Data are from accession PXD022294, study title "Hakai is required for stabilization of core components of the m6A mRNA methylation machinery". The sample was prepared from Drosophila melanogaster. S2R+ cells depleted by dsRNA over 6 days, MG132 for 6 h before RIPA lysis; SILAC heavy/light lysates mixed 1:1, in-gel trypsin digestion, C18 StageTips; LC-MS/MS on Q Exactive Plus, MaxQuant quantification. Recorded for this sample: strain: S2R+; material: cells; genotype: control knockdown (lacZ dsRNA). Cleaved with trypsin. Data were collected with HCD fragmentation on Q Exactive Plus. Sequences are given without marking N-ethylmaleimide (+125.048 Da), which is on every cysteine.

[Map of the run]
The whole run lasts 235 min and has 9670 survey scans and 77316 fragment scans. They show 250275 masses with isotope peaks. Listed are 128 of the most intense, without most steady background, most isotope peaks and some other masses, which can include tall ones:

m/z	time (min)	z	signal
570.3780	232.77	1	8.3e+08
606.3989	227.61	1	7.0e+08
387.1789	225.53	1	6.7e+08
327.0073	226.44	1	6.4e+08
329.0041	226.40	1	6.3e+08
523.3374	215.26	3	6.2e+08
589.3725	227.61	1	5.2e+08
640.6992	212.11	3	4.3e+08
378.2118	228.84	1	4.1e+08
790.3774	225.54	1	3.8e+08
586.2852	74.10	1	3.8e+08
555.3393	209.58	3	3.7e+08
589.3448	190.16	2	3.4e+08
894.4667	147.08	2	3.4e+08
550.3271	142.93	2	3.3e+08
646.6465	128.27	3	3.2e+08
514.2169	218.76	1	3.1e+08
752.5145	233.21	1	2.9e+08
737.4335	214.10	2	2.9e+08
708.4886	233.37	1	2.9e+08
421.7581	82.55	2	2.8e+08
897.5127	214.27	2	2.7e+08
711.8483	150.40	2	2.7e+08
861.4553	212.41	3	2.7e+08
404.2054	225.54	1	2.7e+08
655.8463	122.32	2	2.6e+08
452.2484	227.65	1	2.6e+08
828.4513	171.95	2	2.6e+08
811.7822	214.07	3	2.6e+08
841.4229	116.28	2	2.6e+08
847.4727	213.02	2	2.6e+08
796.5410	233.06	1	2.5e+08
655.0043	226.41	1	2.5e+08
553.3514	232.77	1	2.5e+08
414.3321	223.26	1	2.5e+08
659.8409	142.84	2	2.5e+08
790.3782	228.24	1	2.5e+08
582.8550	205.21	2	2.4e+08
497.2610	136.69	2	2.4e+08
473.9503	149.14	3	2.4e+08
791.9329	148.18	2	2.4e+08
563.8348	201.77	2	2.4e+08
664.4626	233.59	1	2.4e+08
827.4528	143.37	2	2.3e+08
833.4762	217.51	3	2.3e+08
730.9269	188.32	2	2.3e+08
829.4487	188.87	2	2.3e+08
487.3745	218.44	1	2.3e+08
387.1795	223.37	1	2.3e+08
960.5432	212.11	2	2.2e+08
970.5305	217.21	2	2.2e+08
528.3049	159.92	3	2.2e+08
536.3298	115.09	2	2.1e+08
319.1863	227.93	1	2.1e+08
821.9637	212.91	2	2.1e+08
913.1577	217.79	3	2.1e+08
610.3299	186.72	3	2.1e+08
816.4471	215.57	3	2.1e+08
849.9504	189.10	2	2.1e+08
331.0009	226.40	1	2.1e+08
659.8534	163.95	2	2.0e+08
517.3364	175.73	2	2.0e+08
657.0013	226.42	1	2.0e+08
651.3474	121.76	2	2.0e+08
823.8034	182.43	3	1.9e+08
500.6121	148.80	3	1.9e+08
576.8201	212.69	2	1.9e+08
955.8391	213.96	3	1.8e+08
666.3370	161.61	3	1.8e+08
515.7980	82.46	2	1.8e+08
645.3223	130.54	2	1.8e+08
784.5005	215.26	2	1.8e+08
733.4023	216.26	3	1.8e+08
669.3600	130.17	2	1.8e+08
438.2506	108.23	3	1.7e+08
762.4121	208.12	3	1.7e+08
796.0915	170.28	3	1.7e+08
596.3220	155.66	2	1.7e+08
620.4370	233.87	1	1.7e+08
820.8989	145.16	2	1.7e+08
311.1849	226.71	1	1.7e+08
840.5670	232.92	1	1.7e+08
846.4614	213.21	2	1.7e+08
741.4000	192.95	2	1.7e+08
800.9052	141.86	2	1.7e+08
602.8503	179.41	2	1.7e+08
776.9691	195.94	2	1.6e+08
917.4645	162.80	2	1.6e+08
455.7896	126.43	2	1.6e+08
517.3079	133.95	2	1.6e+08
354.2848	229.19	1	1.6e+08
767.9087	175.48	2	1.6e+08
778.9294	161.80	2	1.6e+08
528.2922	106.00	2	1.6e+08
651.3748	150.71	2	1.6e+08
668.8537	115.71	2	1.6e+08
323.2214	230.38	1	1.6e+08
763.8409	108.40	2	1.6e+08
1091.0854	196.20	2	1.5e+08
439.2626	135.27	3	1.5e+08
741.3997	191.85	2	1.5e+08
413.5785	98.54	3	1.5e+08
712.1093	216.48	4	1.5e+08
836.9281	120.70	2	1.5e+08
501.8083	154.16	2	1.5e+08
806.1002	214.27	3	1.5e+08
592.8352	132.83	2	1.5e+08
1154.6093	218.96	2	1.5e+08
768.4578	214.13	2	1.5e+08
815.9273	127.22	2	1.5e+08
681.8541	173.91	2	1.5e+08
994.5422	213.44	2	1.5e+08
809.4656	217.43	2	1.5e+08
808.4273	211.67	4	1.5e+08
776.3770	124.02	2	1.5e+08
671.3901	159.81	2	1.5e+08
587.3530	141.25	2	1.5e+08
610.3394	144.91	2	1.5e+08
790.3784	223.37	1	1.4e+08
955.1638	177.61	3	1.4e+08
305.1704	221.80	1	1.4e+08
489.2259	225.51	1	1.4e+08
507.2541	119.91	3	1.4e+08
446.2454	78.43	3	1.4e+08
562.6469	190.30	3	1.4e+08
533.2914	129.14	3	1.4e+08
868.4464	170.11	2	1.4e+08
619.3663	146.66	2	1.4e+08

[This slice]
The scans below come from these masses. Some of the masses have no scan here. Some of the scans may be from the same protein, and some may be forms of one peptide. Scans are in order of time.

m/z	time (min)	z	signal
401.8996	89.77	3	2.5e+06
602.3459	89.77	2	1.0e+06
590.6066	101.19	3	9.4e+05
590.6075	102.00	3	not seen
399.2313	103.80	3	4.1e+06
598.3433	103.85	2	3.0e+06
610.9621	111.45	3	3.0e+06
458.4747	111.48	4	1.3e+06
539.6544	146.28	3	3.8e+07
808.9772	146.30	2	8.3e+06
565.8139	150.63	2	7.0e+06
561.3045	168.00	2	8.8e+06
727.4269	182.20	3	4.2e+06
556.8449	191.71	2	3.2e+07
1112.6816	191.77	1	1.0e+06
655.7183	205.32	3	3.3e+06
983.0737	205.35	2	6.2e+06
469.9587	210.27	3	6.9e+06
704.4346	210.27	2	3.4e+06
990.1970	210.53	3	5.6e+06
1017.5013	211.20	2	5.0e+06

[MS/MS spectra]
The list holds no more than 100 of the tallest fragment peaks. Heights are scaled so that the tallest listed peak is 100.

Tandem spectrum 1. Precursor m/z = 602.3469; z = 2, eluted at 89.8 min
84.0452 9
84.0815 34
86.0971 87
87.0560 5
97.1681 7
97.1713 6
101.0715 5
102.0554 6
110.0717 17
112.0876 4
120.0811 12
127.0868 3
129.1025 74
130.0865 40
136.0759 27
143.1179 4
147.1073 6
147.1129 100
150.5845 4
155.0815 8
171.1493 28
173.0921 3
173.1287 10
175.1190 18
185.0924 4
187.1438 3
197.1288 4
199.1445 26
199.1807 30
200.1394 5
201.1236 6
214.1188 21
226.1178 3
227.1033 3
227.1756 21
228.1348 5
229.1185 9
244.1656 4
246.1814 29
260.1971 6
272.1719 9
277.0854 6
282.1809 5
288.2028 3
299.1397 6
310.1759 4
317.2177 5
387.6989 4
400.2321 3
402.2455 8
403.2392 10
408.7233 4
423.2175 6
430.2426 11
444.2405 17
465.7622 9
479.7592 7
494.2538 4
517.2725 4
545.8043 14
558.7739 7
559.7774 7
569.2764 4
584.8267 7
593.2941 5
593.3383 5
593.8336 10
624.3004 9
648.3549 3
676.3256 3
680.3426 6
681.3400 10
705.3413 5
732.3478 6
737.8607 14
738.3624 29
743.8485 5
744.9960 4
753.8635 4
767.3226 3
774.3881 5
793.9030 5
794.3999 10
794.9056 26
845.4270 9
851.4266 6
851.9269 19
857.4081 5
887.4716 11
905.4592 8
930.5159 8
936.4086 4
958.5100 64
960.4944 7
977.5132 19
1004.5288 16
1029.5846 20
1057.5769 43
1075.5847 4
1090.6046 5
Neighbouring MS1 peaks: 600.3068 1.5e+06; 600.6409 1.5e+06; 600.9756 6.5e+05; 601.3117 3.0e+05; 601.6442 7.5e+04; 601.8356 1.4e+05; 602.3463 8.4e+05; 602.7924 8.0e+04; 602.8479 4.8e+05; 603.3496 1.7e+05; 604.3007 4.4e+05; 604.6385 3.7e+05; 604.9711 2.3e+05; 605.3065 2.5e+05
What each peak is: imm K-NH3 = 84.08, imm L/I = 86.10, imm N = 87.06, imm R-NH3 = 112.09, imm F = 120.08, y1-H2O = 129.10, y1-NH3 = 130.09, y1 = 147.11, a2 = 199.18, b2 = 227.18, y2 = 246.18, y3 = 317.22, y7++ = 403.24, b7++ = 408.72, b8++ = 444.24, b9++ = 479.76, y10++ = 545.80, prec-H2O++ = 593.34, prec-NH3++ = 593.83, b8 = 887.47, a9 = 930.52, b9 = 958.51, y9-NH3 = 960.49, y9 = 977.51, a10 = 1029.58, b10 = 1057.58, y10 = 1090.60
Peptide matches:
* ILGDRFNAAVK: high
From: Lethal (3) 80Fj, isoform A (l(3)80Fj, Q7PLL6)

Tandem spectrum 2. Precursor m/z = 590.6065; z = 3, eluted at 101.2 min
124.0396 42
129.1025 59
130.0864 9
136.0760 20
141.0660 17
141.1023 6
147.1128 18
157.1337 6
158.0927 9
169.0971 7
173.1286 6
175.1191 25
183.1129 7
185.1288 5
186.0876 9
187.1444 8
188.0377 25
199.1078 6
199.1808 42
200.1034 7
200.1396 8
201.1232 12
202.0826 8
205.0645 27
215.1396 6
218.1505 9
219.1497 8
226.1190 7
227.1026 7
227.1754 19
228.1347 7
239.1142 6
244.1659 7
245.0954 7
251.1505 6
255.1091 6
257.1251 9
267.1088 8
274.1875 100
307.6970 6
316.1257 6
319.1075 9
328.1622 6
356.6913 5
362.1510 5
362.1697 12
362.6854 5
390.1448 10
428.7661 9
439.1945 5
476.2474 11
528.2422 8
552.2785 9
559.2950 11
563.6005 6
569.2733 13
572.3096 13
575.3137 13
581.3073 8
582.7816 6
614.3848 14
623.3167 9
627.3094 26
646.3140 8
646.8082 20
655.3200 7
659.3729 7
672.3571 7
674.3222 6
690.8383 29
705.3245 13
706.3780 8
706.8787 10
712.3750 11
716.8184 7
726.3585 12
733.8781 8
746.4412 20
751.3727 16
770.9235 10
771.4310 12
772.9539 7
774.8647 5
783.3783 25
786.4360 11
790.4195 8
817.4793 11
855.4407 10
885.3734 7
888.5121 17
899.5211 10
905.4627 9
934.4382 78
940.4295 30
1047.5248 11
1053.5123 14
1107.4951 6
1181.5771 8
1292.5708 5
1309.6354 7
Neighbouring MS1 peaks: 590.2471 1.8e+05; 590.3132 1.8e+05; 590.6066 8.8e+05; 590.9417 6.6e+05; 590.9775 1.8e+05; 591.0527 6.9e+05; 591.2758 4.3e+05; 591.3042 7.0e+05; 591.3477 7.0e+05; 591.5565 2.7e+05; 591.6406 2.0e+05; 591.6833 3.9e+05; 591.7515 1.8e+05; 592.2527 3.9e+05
What each peak is: b2-CH4SO = 141.07, y1-NH3 = 158.09, y1 = 175.12, b2 = 205.06, b3-CH4SO = 255.11, NAA internal = 257.13, y2 = 274.19, b3 = 319.11, AQQ internal = 328.16, y6++ = 356.69, a4 = 362.15, b4 = 390.14, HVSD internal = 439.19, y4 = 476.25, prec-CH4SO+++ = 569.27, y5 = 575.31, y9-NH3++ = 582.78, y10-H2O++ = 646.31, y10-NH3++ = 646.81, y10++ = 655.32, y11++ = 690.84, y6 = 712.38, y12++ = 726.36, y13-NH3++ = 774.86, y13++ = 783.38, y7 = 940.43, y8 = 1053.51, y9 = 1181.58, y10 = 1309.64
Peptide matches:
* GM(ox)NAAQQICHVSDVR: very high
From: Lethal (3) 80Fj, isoform A (l(3)80Fj, Q7PLL6)

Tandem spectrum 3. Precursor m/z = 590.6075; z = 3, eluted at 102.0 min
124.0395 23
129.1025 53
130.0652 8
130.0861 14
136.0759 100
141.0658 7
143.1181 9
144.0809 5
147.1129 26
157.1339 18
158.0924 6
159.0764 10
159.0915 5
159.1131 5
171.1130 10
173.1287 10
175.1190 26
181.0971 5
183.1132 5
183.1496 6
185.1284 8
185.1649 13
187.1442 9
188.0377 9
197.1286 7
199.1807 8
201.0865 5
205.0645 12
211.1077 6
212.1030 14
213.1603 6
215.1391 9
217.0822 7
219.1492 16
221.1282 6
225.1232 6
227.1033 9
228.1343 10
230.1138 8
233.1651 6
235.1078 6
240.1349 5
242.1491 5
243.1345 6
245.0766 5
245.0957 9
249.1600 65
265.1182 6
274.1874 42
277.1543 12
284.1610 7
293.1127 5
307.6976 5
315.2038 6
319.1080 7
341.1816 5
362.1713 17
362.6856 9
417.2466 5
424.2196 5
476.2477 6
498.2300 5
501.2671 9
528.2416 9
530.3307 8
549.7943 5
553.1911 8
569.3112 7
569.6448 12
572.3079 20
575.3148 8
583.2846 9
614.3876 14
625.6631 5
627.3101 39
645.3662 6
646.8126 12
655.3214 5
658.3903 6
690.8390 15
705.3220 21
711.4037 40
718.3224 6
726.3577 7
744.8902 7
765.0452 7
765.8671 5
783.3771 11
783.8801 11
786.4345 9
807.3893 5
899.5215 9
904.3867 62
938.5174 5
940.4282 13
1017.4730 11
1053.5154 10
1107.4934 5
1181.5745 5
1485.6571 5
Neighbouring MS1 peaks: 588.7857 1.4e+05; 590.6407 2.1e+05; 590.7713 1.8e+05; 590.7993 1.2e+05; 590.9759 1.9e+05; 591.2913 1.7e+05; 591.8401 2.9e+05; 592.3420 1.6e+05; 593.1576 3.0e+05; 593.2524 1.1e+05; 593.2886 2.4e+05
The same precursor as scan 2. Shared peaks include scan 2's y5, y7, y8, y9, y10++, y11++, y12++ and y13++.
What each peak is: b2-CH4SO = 141.07, y1-NH3 = 158.09, y1 = 175.12, b2 = 205.06, y4-NH3++ = 230.11, y2 = 274.19, b3 = 319.11, y4 = 476.25, y5 = 575.31, y10-NH3++ = 646.81, y10++ = 655.32, y11++ = 690.84, y12++ = 726.36, y13++ = 783.38, y13++ M+1 = 783.88, y7 = 940.43, y8 = 1053.52, y9 = 1181.57
Peptide matches:
* GM(ox)NAAQQICHVSDVR: very high
From: Lethal (3) 80Fj, isoform A (l(3)80Fj, Q7PLL6)

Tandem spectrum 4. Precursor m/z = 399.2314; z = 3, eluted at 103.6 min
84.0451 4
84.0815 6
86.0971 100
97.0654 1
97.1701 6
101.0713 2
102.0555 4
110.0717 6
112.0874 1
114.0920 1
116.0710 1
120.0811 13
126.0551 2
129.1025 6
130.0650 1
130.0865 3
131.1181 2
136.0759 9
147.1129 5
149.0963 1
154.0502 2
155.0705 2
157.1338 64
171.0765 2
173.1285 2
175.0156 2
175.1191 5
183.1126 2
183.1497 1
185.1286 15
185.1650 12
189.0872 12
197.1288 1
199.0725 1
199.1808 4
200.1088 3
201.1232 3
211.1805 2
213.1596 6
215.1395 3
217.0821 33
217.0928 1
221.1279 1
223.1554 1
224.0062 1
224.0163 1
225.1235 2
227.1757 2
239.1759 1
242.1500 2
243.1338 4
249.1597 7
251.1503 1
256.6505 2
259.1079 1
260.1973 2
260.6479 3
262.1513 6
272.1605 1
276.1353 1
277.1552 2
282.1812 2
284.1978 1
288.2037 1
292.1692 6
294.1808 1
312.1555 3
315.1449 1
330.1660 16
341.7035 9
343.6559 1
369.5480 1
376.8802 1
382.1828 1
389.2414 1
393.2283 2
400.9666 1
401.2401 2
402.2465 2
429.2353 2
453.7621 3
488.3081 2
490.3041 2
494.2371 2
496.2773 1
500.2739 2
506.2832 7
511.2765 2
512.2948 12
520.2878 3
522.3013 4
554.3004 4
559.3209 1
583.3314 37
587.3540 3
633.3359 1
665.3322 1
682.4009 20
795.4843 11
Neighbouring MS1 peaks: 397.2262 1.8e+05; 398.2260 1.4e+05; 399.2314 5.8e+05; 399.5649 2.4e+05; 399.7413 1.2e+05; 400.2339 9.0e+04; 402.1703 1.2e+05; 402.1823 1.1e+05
What each peak is: imm E-H2O = 84.05, imm L/I = 86.10, imm E = 102.06, imm H = 110.07, imm R-NH3 = 112.09, a2 = 157.13, LS-CO internal = 173.13, y1 = 175.12, LS-H2O internal = 183.11, b2 = 185.13, LV-CO internal = 185.17, SE-CO internal = 189.09, SE-H2O internal = 199.07, y3++ = 200.11, LS internal = 201.12, LV internal = 213.16, EL-CO internal = 215.14, SE internal = 217.08, IH-CO internal = 223.16, EL-H2O internal = 225.12, EL internal = 243.13, IH internal = 251.15, y4++ = 256.65, y2 = 262.15, b3 = 272.16, LVA internal = 284.20, y5++ = 292.17, LSE-H2O internal = 312.16, LSE internal = 330.17, y6++ = 341.70, y3-NH3 = 382.18, y7-H2O++ = 389.24, prec-H2O+++ = 393.23, SELV internal = 429.24, y8-H2O++ = 453.76, b5-H2O = 496.28, y9++ = 506.28, y4 = 512.29, y5 = 583.33, y6 = 682.40, y7 = 795.48
Peptide matches:
* ALSELVAIHSR: very high
From: Lethal (3) 80Fj, isoform A (l(3)80Fj, Q7PLL6)

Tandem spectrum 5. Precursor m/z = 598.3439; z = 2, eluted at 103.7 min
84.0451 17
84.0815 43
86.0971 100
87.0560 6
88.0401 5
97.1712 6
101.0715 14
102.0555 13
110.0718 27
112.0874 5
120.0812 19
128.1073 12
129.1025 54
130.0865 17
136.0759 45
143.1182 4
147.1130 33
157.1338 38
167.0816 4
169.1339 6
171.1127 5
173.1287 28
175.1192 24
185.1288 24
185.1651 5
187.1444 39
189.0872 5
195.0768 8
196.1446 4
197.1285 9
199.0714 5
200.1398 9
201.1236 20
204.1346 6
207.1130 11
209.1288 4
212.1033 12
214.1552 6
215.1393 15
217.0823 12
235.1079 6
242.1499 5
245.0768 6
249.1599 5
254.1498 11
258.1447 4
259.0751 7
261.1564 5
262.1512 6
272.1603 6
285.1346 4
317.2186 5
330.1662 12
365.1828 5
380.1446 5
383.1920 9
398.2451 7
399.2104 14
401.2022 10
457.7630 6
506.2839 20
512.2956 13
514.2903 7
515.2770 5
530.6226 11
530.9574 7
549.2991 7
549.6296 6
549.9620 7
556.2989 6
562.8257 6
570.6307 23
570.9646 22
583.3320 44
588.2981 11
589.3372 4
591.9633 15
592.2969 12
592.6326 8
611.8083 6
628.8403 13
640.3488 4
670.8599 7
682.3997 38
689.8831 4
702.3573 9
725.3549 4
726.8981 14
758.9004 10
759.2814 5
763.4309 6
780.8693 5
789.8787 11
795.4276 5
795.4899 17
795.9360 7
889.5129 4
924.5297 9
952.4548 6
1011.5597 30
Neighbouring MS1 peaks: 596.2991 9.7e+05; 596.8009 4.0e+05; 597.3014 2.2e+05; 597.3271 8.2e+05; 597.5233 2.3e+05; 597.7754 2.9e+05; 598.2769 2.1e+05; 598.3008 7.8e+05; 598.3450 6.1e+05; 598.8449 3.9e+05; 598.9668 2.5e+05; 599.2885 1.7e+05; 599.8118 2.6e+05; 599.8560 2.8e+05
The same neutral mass as scan 4, in a different charge state and at about the same time. Recurring here: that scan's b3, y1, y2, y4, y5, y6, y7 and y9++.
What each peak is: imm E-H2O = 84.05, imm L/I = 86.10, imm E = 102.06, imm H = 110.07, imm R-NH3 = 112.09, a2 = 157.13, y1 = 175.12, b2 = 185.13, b3-H2O = 254.15, y2 = 262.15, b3 = 272.16, LSE internal = 330.17, b4-H2O = 383.19, y7++ = 398.25, y3 = 399.21, b4 = 401.20, y9++ = 506.28, y4 = 512.30, b5 = 514.29, y10++ = 562.83, y5 = 583.33, prec-H2O++ = 589.34, y6 = 682.40, y7 = 795.49, y8 = 924.53, y9 = 1011.56
Peptide matches:
* ALSELVAIHSR: very high
From: Lethal (3) 80Fj, isoform A (l(3)80Fj, Q7PLL6)

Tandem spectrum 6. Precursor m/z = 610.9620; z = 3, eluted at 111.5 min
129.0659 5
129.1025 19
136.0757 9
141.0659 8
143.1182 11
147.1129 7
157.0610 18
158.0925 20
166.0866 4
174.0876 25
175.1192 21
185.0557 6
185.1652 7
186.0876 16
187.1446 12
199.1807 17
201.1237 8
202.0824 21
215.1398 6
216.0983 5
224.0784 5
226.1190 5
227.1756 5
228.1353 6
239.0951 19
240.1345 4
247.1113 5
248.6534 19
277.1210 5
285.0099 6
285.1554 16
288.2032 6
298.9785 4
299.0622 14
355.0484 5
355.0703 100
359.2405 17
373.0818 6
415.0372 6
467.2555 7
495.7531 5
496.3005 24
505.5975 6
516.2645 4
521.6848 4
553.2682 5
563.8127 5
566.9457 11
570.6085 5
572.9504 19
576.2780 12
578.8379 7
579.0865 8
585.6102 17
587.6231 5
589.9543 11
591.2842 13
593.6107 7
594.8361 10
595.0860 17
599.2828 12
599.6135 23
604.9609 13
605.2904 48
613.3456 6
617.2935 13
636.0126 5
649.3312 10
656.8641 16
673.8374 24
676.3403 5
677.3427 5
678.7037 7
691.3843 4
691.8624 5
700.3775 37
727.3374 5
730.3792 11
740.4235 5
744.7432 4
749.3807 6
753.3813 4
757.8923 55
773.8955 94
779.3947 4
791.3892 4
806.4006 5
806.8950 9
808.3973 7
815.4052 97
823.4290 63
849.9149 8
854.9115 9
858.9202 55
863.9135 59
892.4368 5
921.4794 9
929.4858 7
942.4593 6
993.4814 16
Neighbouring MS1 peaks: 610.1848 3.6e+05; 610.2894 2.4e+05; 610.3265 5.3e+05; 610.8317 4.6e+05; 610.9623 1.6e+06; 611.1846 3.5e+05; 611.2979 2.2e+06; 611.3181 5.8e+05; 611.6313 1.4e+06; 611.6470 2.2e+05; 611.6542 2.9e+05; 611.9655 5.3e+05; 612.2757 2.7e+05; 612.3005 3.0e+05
What each peak is: y1-NH3 = 158.09, a2 = 174.09, y1 = 175.12, b2-NH3 = 185.06, b2 = 202.08, y4++ = 248.65, y2 = 288.20, y3 = 359.24, y4 = 496.30, y13+++ = 505.60, y9++ = 563.81, y15+++ = 572.95, prec-H2O+++ = 604.96, prec-NH3+++ = 605.29, y10++ = 613.35, y11++ = 656.86, y12-NH3++ = 691.86, y12++ = 700.38, y6 = 740.42, y13-NH3++ = 749.38, y13++ = 757.89, y14-H2O++ = 806.40, y14-NH3++ = 806.90, y14++ = 815.41, y15-H2O++ = 849.91, y15++ = 858.92
Peptide matches:
* NSDDSSVRETMLHALR: very high
From: Lethal (3) 80Fj, isoform A (l(3)80Fj, Q7PLL6)

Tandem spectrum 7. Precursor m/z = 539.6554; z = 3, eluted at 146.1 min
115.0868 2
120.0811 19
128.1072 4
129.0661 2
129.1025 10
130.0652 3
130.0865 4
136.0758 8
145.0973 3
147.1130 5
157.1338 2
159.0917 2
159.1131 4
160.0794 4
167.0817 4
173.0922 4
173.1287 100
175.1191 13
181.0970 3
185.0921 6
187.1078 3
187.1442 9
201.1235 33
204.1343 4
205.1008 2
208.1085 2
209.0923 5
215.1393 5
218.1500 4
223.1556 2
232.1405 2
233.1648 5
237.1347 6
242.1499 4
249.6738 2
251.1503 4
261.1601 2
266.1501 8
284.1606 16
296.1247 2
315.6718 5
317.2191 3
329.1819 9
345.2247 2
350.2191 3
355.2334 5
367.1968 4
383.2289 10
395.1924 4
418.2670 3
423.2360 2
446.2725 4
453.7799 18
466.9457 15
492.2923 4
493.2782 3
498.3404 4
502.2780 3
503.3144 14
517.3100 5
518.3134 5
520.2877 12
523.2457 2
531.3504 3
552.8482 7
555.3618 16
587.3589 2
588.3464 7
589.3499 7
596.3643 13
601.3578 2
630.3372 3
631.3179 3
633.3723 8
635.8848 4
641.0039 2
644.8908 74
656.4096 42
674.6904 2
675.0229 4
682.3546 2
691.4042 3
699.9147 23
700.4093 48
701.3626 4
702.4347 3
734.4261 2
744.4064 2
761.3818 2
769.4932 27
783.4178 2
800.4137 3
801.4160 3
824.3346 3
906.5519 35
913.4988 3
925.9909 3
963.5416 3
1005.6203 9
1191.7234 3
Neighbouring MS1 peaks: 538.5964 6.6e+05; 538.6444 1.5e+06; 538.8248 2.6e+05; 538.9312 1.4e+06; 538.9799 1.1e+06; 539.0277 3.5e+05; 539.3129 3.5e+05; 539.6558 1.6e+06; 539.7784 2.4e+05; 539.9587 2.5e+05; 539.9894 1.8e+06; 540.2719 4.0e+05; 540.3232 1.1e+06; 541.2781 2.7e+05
What each peak is: SV-CO internal = 159.11, PS-H2O internal = 167.08, a2 = 173.13, y1 = 175.12, PS internal = 185.09, SV internal = 187.11, IT-CO internal = 187.14, b2 = 201.12, IT internal = 215.14, HI-CO internal = 223.16, VH internal = 237.13, LQ internal = 242.15, y4++ = 249.67, HI internal = 251.15, PSV-H2O internal = 266.15, PSV internal = 284.16, b3 = 329.18, VHI internal = 350.22, PSVV internal = 383.23, SVVH internal = 423.24, y8++ = 453.78, y4 = 498.34, y9++ = 503.31, PSVVH internal = 520.29, y10++ = 552.85, y5 = 555.36, y11-H2O++ = 587.36, y11++ = 596.36, PSVVHI internal = 633.37, y12-H2O++ = 635.88, y12++ = 644.89, y6 = 656.41, y13-H2O++ = 699.91, y13-NH3++ = 700.41, y7 = 769.49, y8 = 906.55, y9 = 1005.62, y11 = 1191.72
Peptide matches:
* SLQPSVVHITGPLIR: very high
From: Lethal (3) 80Fj, isoform A (l(3)80Fj, Q7PLL6)
Further peaks fit a co-eluting peptide: FLSQHSVILAATLGR (3+, m/z 538.31): y2 = 232.14, b2 = 261.16, y3 = 345.22, y4 = 446.27, y5 = 517.31, y6 = 588.35

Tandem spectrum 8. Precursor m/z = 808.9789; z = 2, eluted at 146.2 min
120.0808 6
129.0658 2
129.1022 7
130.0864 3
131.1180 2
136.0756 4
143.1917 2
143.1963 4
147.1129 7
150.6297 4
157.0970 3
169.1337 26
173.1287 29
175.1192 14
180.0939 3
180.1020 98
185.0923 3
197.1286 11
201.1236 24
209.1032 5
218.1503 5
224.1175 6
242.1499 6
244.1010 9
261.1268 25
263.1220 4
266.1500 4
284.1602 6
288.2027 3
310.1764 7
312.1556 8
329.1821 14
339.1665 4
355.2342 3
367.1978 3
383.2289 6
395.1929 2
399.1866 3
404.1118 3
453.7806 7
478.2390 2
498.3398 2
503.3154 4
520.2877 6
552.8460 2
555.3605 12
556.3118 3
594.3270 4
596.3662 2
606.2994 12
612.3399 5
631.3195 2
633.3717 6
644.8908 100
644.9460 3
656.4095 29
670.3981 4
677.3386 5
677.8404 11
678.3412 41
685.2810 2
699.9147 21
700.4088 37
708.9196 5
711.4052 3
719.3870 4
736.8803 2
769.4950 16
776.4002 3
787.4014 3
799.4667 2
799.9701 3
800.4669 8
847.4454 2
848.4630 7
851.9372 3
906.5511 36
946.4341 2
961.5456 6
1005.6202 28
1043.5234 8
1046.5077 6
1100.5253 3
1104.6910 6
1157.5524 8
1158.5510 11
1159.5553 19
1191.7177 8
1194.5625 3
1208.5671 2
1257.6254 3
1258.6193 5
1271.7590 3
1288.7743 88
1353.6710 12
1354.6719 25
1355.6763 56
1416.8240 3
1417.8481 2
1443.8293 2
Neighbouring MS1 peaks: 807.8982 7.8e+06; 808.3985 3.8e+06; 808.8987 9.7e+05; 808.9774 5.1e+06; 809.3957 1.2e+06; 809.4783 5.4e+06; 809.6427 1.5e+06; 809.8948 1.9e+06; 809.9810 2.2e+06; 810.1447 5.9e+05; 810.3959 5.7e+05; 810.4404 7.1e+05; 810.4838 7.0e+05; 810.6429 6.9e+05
Same neutral mass as scan 7, in a different charge state and at about the same time. Shared peaks include scan 7's y8, y8++, y9, y9++, y10++, y11, y11++ and y12++.
What each peak is: PS-CO internal = 157.10, a2 = 173.13, y1 = 175.12, PS internal = 185.09, b2 = 201.12, LQ internal = 242.15, PSV-H2O internal = 266.15, PSV internal = 284.16, y2 = 288.20, b3-NH3 = 312.16, b3 = 329.18, PSVV internal = 383.23, y8++ = 453.78, y4 = 498.34, y9++ = 503.32, PSVVH internal = 520.29, y10++ = 552.85, y5 = 555.36, b6-H2O = 594.33, y11++ = 596.37, b6 = 612.34, PSVVHI internal = 633.37, y12++ = 644.89, y6 = 656.41, y13-H2O++ = 699.91, y13-NH3++ = 700.41, y13++ = 708.92, b7 = 711.41, y7 = 769.50, prec-H2O++ = 799.97, prec-NH3++ = 800.47, b8 = 848.46, y8 = 906.55, b9 = 961.55, y9 = 1005.62, y10 = 1104.69, y11 = 1191.72, y12-NH3 = 1271.76, y12 = 1288.77, y13 = 1416.82
Peptide matches:
* SLQPSVVHITGPLIR: very high
From: Lethal (3) 80Fj, isoform A (l(3)80Fj, Q7PLL6)

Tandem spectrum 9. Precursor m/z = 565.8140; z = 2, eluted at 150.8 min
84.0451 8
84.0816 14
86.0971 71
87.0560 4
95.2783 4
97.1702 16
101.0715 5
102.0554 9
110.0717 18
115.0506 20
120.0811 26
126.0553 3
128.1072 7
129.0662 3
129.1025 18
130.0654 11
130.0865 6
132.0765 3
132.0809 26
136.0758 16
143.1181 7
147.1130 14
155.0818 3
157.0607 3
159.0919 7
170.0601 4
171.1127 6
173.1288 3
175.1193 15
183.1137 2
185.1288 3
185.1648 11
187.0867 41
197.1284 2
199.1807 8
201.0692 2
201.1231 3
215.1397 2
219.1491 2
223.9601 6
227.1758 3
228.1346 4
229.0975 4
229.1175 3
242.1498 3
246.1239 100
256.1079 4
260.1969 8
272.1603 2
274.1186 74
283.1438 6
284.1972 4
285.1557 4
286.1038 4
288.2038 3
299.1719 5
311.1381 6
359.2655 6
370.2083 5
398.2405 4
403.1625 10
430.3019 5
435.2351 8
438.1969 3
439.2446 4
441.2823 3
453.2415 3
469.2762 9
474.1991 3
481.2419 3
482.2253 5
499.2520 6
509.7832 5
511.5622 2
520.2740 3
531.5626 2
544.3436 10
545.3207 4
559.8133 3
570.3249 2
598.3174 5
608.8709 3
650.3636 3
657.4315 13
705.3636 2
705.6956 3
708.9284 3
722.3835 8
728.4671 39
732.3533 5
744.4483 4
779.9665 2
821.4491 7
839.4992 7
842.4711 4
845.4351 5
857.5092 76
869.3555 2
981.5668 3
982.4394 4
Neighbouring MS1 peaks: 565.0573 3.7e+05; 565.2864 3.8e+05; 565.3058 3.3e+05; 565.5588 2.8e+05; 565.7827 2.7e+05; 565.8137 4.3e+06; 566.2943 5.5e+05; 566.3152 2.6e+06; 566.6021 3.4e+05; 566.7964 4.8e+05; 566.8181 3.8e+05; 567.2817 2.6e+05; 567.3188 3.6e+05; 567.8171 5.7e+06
What each peak is: imm E-H2O = 84.05, imm K-NH3 = 84.08, imm L/I = 86.10, imm N = 87.06, imm E = 102.06, y1-H2O = 129.10, y1-NH3 = 130.09, AV-CO internal = 143.12, y1 = 147.11, imm W = 159.09, AV internal = 171.11, AL internal = 185.13, LN internal = 228.13, a2 = 246.12, b2-H2O = 256.11, y2 = 260.20, b2 = 274.12, AVI internal = 284.20, NAV internal = 285.16, ALN internal = 299.17, y3 = 359.27, ALNA internal = 370.21, LNAV internal = 398.24, b3 = 403.16, y4 = 430.30, b4 = 474.20, y5 = 544.34, y6 = 657.43, y7 = 728.47, y8-H2O = 839.50, y8 = 857.51
Peptide matches:
* SWEALNAVIK: very high
From: Lethal (3) 80Fj, isoform A (l(3)80Fj, Q7PLL6)

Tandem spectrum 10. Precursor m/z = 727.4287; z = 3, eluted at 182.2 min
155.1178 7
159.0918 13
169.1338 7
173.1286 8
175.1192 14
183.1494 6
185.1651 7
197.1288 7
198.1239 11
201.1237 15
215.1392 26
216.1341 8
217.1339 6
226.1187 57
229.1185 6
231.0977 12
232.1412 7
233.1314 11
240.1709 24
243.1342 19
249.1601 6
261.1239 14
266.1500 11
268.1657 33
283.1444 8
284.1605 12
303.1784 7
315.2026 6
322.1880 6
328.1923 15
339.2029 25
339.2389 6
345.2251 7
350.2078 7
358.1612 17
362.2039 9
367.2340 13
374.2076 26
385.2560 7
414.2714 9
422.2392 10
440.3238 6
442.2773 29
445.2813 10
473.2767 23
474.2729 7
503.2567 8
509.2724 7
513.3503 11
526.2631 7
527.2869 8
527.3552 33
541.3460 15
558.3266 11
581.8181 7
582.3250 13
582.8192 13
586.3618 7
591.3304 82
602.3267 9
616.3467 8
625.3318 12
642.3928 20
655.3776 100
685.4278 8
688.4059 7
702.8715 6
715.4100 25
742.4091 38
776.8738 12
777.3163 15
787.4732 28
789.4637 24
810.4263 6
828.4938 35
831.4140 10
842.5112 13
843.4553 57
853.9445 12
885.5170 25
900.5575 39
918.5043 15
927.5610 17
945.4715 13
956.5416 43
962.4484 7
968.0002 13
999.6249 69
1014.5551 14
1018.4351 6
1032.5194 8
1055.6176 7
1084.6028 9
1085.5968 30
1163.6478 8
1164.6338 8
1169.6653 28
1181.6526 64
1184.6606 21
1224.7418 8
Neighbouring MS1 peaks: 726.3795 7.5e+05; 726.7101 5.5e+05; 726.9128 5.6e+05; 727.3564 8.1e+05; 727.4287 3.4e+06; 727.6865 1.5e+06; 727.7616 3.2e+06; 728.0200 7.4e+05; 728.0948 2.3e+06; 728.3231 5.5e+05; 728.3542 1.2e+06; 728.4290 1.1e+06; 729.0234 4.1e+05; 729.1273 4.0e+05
What each peak is: VP-CO internal = 169.13, VP internal = 197.13, b2-H2O = 198.12, LT internal = 215.14, b2 = 216.13, PQ internal = 226.12, PY internal = 261.12, b3 = 315.20, y6++ = 328.19, PQL internal = 339.20, y3 = 362.20, LPY internal = 374.21, b4 = 414.27, KVVL internal = 440.32, VLPY internal = 473.28, PPVNT internal = 509.27, PQLTS internal = 527.29, b5 = 527.36, y5 = 558.33, y11-H2O++ = 582.33, y11-NH3++ = 582.82, y11++ = 591.33, y6 = 655.38, y13-H2O++ = 688.41, y7 = 742.41, b7 = 787.47, y8 = 843.46, b8 = 900.56, y9 = 956.54, b9 = 999.62, y10 = 1084.60, y11-H2O = 1163.65, y11-NH3 = 1164.63, y11 = 1181.65, b11 = 1224.74
Peptide matches:
* SKVVLPYLVPQLTSPPVNTK: very high
From: Lethal (3) 80Fj, isoform A (l(3)80Fj, Q7PLL6)

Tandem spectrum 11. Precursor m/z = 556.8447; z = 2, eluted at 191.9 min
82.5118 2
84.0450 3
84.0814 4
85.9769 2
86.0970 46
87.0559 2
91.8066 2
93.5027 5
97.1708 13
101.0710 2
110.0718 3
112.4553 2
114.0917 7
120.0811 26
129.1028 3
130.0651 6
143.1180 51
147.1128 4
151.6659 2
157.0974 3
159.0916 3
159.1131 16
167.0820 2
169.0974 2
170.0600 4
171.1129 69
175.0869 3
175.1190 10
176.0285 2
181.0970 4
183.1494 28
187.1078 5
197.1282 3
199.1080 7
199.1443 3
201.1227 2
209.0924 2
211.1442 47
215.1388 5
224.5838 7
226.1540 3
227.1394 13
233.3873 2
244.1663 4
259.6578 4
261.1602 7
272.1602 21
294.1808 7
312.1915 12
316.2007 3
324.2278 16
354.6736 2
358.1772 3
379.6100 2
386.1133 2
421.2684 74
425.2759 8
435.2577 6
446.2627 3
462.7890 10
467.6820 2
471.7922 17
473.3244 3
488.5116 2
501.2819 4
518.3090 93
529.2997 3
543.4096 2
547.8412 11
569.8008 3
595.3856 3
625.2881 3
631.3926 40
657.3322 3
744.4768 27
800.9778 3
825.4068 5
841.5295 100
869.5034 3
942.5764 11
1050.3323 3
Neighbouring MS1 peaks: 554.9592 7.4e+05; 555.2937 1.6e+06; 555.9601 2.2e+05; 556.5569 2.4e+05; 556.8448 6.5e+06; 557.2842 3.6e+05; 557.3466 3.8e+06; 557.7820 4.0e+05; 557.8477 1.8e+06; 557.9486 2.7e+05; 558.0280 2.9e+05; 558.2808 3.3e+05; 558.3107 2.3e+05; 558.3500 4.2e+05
What each peak is: imm L/I = 86.10, imm F = 120.08, a2 = 143.12, b2 = 171.11, y1 = 175.12, TP-H2O internal = 181.10, PL-CO internal = 183.15, PV internal = 197.13, TP internal = 199.11, PL internal = 211.14, IT internal = 215.14, a3 = 244.17, b3 = 272.16, ITP-H2O internal = 294.18, ITP internal = 312.19, y5++ = 316.20, PLL internal = 324.23, y7++ = 421.27, ITPL internal = 425.28, y8-H2O++ = 462.79, y8++ = 471.79, y4-NH3 = 501.28, y4 = 518.31, prec-H2O++ = 547.84, b6 = 595.39, y5 = 631.39, y6 = 744.48, y7 = 841.53, y8 = 942.58
Peptide matches:
* GITPLLPVFR: very high
From: Lethal (3) 80Fj, isoform A (l(3)80Fj, Q7PLL6)

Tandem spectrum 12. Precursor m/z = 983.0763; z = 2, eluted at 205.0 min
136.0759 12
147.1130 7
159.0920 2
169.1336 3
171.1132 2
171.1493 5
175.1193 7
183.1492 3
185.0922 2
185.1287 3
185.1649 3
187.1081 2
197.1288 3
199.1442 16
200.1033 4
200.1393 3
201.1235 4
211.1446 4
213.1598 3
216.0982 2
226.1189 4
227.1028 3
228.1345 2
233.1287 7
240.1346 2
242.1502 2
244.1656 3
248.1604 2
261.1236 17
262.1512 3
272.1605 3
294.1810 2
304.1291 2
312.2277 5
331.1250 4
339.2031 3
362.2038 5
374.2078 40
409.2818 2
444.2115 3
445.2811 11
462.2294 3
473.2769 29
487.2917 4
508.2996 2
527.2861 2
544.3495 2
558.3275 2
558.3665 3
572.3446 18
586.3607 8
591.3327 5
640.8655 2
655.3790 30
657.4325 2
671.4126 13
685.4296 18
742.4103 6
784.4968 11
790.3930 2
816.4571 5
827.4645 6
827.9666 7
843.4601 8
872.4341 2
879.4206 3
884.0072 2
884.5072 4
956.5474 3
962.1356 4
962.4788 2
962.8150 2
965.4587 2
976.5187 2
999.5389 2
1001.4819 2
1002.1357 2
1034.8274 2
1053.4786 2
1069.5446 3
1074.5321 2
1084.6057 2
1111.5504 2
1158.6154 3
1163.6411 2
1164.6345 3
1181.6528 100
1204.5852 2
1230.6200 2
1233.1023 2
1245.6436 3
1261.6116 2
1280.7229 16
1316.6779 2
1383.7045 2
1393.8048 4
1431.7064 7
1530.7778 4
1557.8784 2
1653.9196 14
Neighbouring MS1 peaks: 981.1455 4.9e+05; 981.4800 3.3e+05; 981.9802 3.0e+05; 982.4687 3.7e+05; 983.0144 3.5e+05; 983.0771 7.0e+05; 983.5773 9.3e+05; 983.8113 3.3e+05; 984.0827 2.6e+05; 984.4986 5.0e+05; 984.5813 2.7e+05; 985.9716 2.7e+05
Compared with scan 10, this peptide measures about 215.13 Da lighter. The peaks in common include that scan's y5, y6, y7, y8, y9, y10, y11 and y11++. Moved by the same mass: scan 10's b4 to 199.14 (b2 here), b5 to 312.23 (b3 here), b7 to 572.34 (b5 here), b8 to 685.43 (b6 here), b9 to 784.50 (b7 here).
What each peak is: imm Y = 136.08, y1 = 147.11, VP-CO internal = 169.13, a2 = 171.15, LP-CO internal = 183.15, SP internal = 185.09, VL-CO internal = 185.16, VP internal = 197.13, b2 = 199.14, LP internal = 211.14, VL internal = 213.16, NT internal = 216.10, PQ internal = 226.12, PY-CO internal = 233.13, QL internal = 242.15, y2 = 248.16, PY internal = 261.12, PPV internal = 294.18, b3 = 312.23, PQL internal = 339.20, y3 = 362.20, LPY internal = 374.21, b4 = 409.28, VLPY internal = 473.28, LPYL internal = 487.29, PQLTS internal = 527.29, a5 = 544.35, y5 = 558.33, b5 = 572.34, y11++ = 591.33, y12++ = 640.87, y6 = 655.38, a6 = 657.43, b6 = 685.43, y7 = 742.41, b7 = 784.50, y15++ = 827.46, y15++ M+1 = 827.97, y8 = 843.46, y16++ = 884.01, y16++ M+1 = 884.51, y9 = 956.55, y10 = 1084.61, y11-H2O = 1163.64, y11-NH3 = 1164.63, y11 = 1181.65, y12 = 1280.72, y13 = 1393.80, y15 = 1653.92
Peptide matches:
* VVLPYLVPQLTSPPVNTK: very high
From: Lethal (3) 80Fj, isoform A (l(3)80Fj, Q7PLL6)

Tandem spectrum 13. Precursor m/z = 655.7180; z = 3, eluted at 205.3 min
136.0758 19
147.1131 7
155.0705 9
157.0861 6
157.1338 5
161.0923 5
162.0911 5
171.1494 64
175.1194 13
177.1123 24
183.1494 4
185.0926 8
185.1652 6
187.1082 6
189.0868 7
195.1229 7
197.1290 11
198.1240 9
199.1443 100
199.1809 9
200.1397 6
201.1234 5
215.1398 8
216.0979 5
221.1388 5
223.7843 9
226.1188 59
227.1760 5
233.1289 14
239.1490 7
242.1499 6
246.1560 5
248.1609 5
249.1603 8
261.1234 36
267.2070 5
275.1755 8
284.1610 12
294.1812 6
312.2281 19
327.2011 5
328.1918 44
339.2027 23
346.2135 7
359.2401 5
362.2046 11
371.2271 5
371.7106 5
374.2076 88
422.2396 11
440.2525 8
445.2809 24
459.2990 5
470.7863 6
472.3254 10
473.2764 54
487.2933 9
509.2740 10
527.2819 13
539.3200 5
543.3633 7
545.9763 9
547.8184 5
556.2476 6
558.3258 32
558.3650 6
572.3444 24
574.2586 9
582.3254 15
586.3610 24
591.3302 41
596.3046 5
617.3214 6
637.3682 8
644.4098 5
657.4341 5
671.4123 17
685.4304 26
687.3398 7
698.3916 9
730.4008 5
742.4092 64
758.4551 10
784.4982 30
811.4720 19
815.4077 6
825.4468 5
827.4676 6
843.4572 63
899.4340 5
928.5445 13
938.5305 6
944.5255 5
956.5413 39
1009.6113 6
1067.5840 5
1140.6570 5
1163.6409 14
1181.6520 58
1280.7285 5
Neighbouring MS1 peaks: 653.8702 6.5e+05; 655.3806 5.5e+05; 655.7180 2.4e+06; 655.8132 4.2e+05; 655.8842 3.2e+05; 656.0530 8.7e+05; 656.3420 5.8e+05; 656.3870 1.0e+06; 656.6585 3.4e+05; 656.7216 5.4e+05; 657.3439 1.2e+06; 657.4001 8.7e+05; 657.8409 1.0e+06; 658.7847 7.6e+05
The same neutral mass as scan 12, at another charge and at about the same time. The peaks in common include scan 12's y5, y7, y8, y9, y11, y11++, y12 and y15++.
What each peak is: imm Y = 136.08, y1 = 147.11, TS-CO internal = 161.09, a2 = 171.15, SP internal = 185.09, TS internal = 189.09, VP internal = 197.13, PQ-CO internal = 198.12, b2 = 199.14, LT internal = 215.14, NT internal = 216.10, PQ internal = 226.12, PY-CO internal = 233.13, QL internal = 242.15, y2 = 248.16, PY internal = 261.12, PPV internal = 294.18, b3 = 312.23, y6++ = 328.19, PQL internal = 339.20, y3 = 362.20, y7++ = 371.71, LPY internal = 374.21, PQLT internal = 440.25, VLPY internal = 473.28, LPYL internal = 487.29, PPVNT internal = 509.27, PQLTS internal = 527.28, y5 = 558.33, b5 = 572.34, y11-H2O++ = 582.33, y11++ = 591.33, y6-H2O = 637.37, a6 = 657.43, b6 = 685.43, PYLVPQ internal = 698.39, y7 = 742.41, b7 = 784.50, y8-H2O = 825.45, y15++ = 827.47, y8 = 843.46, y9-H2O = 938.53, y9 = 956.54, b9 = 1009.61, y10-NH3 = 1067.58, y11-H2O = 1163.64, y11 = 1181.65, y12 = 1280.73
Peptide matches:
* VVLPYLVPQLTSPPVNTK: very high
From: Lethal (3) 80Fj, isoform A (l(3)80Fj, Q7PLL6)

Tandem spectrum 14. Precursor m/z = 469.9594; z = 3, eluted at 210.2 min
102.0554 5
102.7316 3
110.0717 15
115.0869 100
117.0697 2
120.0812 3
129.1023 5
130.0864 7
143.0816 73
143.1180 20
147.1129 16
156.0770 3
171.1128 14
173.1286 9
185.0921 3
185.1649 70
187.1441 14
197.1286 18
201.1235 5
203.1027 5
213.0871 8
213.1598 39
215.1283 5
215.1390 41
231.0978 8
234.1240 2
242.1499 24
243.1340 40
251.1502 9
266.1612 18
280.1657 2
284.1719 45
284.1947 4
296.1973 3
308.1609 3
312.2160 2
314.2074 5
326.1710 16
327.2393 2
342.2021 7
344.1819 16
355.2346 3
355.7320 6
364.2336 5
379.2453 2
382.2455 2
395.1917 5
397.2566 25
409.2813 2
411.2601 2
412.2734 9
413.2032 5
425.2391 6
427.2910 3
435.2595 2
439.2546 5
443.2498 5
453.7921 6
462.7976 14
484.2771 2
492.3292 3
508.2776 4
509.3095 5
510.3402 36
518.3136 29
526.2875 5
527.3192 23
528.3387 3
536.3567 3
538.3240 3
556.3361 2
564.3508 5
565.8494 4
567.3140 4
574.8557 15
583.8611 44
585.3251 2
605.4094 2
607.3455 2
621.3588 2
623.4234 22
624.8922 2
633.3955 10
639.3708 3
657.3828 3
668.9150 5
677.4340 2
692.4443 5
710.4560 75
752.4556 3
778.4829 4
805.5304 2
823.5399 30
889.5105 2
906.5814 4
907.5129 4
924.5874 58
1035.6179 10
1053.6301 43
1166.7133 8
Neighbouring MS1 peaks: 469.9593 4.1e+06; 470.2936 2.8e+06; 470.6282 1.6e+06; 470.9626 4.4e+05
What each peak is: imm E = 102.06, imm H = 110.07, a2 = 115.09, y1-H2O = 129.10, y1-NH3 = 130.09, b2 = 143.08, AV-CO internal = 143.12, y1 = 147.11, AV internal = 171.11, LS-CO internal = 173.13, VL-CO internal = 185.16, TL-CO internal = 187.14, TL-H2O internal = 197.13, LS internal = 201.12, ET-CO internal = 203.10, ET-H2O internal = 213.09, VL internal = 213.16, TL internal = 215.14, ET internal = 231.10, b3 = 242.15, LE internal = 243.13, LH internal = 251.15, y2-H2O = 266.16, y2 = 284.17, AVL internal = 284.19, LSI-H2O internal = 296.20, y5++ = 312.22, LSI internal = 314.21, LET-H2O internal = 326.17, a4 = 327.24, VLE internal = 342.20, LET internal = 344.18, b4 = 355.23, y6++ = 355.73, LLH internal = 364.23, y3-H2O = 379.25, y3 = 397.26, y7++ = 412.27, LSIL internal = 427.29, VLET internal = 443.25, y8-H2O++ = 453.79, y8++ = 462.80, b5 = 484.28, y4-H2O = 492.33, y4 = 510.34, y9-H2O++ = 518.31, y9++ = 527.32, b6-H2O = 567.31, y10-H2O++ = 574.86, y10++ = 583.86, b6 = 585.33, y5 = 623.42, y11++ = 633.40, y12++ = 668.92, y6-H2O = 692.44, y6 = 710.46, y7-H2O = 805.53, y7 = 823.54, y8-H2O = 906.58, y8 = 924.59, y9-H2O = 1035.62, y9 = 1053.63, y10 = 1166.71
Peptide matches:
* AAVLETLSILLHK: very high
From: Lethal (3) 80Fj, isoform A (l(3)80Fj, Q7PLL6)

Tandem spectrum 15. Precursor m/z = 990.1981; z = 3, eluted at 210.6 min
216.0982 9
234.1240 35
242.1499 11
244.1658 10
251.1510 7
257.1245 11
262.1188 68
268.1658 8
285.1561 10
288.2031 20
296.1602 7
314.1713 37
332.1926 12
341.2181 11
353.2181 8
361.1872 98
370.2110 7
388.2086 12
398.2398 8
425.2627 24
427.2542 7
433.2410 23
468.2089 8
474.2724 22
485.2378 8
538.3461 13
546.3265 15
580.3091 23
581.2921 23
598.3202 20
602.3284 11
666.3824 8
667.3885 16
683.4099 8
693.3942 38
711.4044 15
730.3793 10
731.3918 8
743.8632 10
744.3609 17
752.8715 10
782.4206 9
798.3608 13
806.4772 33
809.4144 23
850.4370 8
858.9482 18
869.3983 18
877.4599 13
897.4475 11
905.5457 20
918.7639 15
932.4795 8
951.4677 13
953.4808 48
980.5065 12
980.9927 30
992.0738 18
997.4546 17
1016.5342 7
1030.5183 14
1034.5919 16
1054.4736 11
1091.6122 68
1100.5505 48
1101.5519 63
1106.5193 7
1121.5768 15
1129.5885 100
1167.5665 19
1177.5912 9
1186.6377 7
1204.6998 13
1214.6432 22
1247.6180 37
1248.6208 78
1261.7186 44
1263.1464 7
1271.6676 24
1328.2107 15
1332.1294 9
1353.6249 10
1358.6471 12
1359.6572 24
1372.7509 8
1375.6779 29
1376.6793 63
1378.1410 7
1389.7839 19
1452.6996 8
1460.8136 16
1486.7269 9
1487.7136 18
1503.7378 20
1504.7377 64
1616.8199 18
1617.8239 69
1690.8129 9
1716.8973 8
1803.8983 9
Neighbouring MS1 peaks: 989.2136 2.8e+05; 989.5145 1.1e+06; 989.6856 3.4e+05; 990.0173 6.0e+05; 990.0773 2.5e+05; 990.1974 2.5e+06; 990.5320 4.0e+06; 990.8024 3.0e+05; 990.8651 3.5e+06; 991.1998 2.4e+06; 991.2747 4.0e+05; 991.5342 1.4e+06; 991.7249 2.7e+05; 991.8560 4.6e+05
What each peak is: NAA internal = 257.12, GLP internal = 268.17, LNG internal = 285.16, b3-H2O = 296.16, b3 = 314.17, y3 = 332.19, ILN internal = 341.22, AQGL internal = 370.21, ILNG internal = 398.24, b4 = 427.25, y4 = 433.24, y5 = 546.33, b6-H2O = 580.31, b6-NH3 = 581.29, b6 = 598.32, a7 = 683.41, y6 = 693.39, b7 = 711.40, y7 = 806.48, y8 = 905.55, y19++ = 1016.53, y9 = 1034.59, y10 = 1091.61, y21++ = 1129.59, y11 = 1204.70, y23++ = 1214.64, y12 = 1261.72, y24-NH3++ = 1263.15, y24++ = 1271.67, y25++ = 1328.21, y13-NH3 = 1372.75, y13 = 1389.78, y14 = 1460.81
Peptide matches:
* EAILNGLPEEKENAAQGLGEVIFLTNAK: high
From: Lethal (3) 80Fj, isoform A (l(3)80Fj, Q7PLL6)

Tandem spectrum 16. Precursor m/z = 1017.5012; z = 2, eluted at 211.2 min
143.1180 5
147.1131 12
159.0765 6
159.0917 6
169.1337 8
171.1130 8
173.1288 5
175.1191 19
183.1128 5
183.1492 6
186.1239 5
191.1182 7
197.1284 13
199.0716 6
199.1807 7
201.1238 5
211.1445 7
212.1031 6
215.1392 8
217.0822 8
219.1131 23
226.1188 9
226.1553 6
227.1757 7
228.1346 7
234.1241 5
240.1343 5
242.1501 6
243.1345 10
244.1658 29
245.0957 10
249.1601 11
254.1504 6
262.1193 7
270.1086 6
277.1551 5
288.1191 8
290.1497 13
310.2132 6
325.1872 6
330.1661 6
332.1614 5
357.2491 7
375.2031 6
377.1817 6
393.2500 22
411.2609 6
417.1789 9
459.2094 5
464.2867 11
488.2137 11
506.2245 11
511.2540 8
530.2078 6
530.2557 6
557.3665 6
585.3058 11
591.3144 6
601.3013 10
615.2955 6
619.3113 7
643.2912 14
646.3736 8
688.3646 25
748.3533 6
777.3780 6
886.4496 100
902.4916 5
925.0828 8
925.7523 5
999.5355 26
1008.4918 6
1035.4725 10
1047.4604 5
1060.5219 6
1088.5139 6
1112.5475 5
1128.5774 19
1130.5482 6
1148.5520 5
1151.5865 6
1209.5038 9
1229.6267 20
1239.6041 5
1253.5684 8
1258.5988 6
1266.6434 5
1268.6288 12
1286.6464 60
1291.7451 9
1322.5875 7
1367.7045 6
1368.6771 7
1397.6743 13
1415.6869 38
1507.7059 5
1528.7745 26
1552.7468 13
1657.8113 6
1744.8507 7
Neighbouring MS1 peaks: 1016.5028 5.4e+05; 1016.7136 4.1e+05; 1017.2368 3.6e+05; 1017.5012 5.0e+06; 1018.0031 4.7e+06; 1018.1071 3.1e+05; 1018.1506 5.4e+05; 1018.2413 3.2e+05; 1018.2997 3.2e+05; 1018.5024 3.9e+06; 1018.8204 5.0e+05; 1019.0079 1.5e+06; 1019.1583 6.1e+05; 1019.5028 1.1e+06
What each peak is: y1 = 147.11, AS internal = 159.08, LP-CO internal = 183.15, a2 = 191.12, SE-H2O internal = 199.07, LP internal = 211.14, EL-CO internal = 215.14, SE internal = 217.08, b2 = 219.11, y2-H2O = 226.16, EL internal = 243.13, y2 = 244.17, ASE-H2O internal = 270.11, ASE internal = 288.12, b3 = 290.15, SEL internal = 330.17, y3 = 357.25, b4 = 377.18, SELE internal = 459.21, b5-H2O = 488.21, b5 = 506.22, PGFC internal = 530.21, y4 = 585.31, a6 = 591.31, b6-H2O = 601.30, b6 = 619.31, PGFCL internal = 643.29, b7 = 748.35, y7 = 886.45, y8 = 999.54, prec-H2O++ = 1008.49, b10 = 1035.47, y9 = 1128.58, b11-H2O = 1130.55, b11 = 1148.55, y10 = 1229.63, y11-H2O = 1268.63, y11 = 1286.65, y12-H2O = 1397.67, y12 = 1415.69, y13 = 1528.77, y14 = 1657.81, y15 = 1744.85
Peptide matches:
* FAASELEGTELPGFCLPK: very high
From: Lethal (3) 80Fj, isoform A (l(3)80Fj, Q7PLL6)

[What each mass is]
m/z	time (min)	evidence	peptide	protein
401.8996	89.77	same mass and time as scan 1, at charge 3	ILGDRFNAAVK	l(3)80Fj
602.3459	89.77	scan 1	ILGDRFNAAVK	l(3)80Fj
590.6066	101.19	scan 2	GM(ox)NAAQQICHVSDVR	l(3)80Fj
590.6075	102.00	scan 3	GM(ox)NAAQQICHVSDVR	l(3)80Fj
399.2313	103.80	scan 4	ALSELVAIHSR	l(3)80Fj
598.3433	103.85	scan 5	ALSELVAIHSR	l(3)80Fj
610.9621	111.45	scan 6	NSDDSSVRETMLHALR	l(3)80Fj
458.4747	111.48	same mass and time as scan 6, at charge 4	NSDDSSVRETMLHALR	l(3)80Fj
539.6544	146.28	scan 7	SLQPSVVHITGPLIR	l(3)80Fj
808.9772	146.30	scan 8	SLQPSVVHITGPLIR	l(3)80Fj
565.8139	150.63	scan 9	SWEALNAVIK	l(3)80Fj
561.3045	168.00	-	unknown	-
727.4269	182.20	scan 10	SKVVLPYLVPQLTSPPVNTK	l(3)80Fj
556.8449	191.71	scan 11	GITPLLPVFR	l(3)80Fj
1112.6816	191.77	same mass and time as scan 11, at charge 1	GITPLLPVFR	l(3)80Fj
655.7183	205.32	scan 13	VVLPYLVPQLTSPPVNTK	l(3)80Fj
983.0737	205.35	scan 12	VVLPYLVPQLTSPPVNTK	l(3)80Fj
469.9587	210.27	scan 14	AAVLETLSILLHK	l(3)80Fj
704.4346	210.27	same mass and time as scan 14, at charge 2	AAVLETLSILLHK	l(3)80Fj
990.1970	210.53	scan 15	EAILNGLPEEKENAAQGLGEVIFLTNAK	l(3)80Fj
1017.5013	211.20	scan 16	FAASELEGTELPGFCLPK	l(3)80Fj

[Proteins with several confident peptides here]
- Scans 1, 2, 3, 4, 5, 6, 7, 8, 9, 10, 11, 12, 13, 14, 15 and 16: 12 peptides of Lethal (3) 80Fj, isoform A (l(3)80Fj, Q7PLL6). These scans cover residues 2033-2052, 2172-2196, 2201-2295, 2329-2339 and 2353-2368 of its 2630 residues.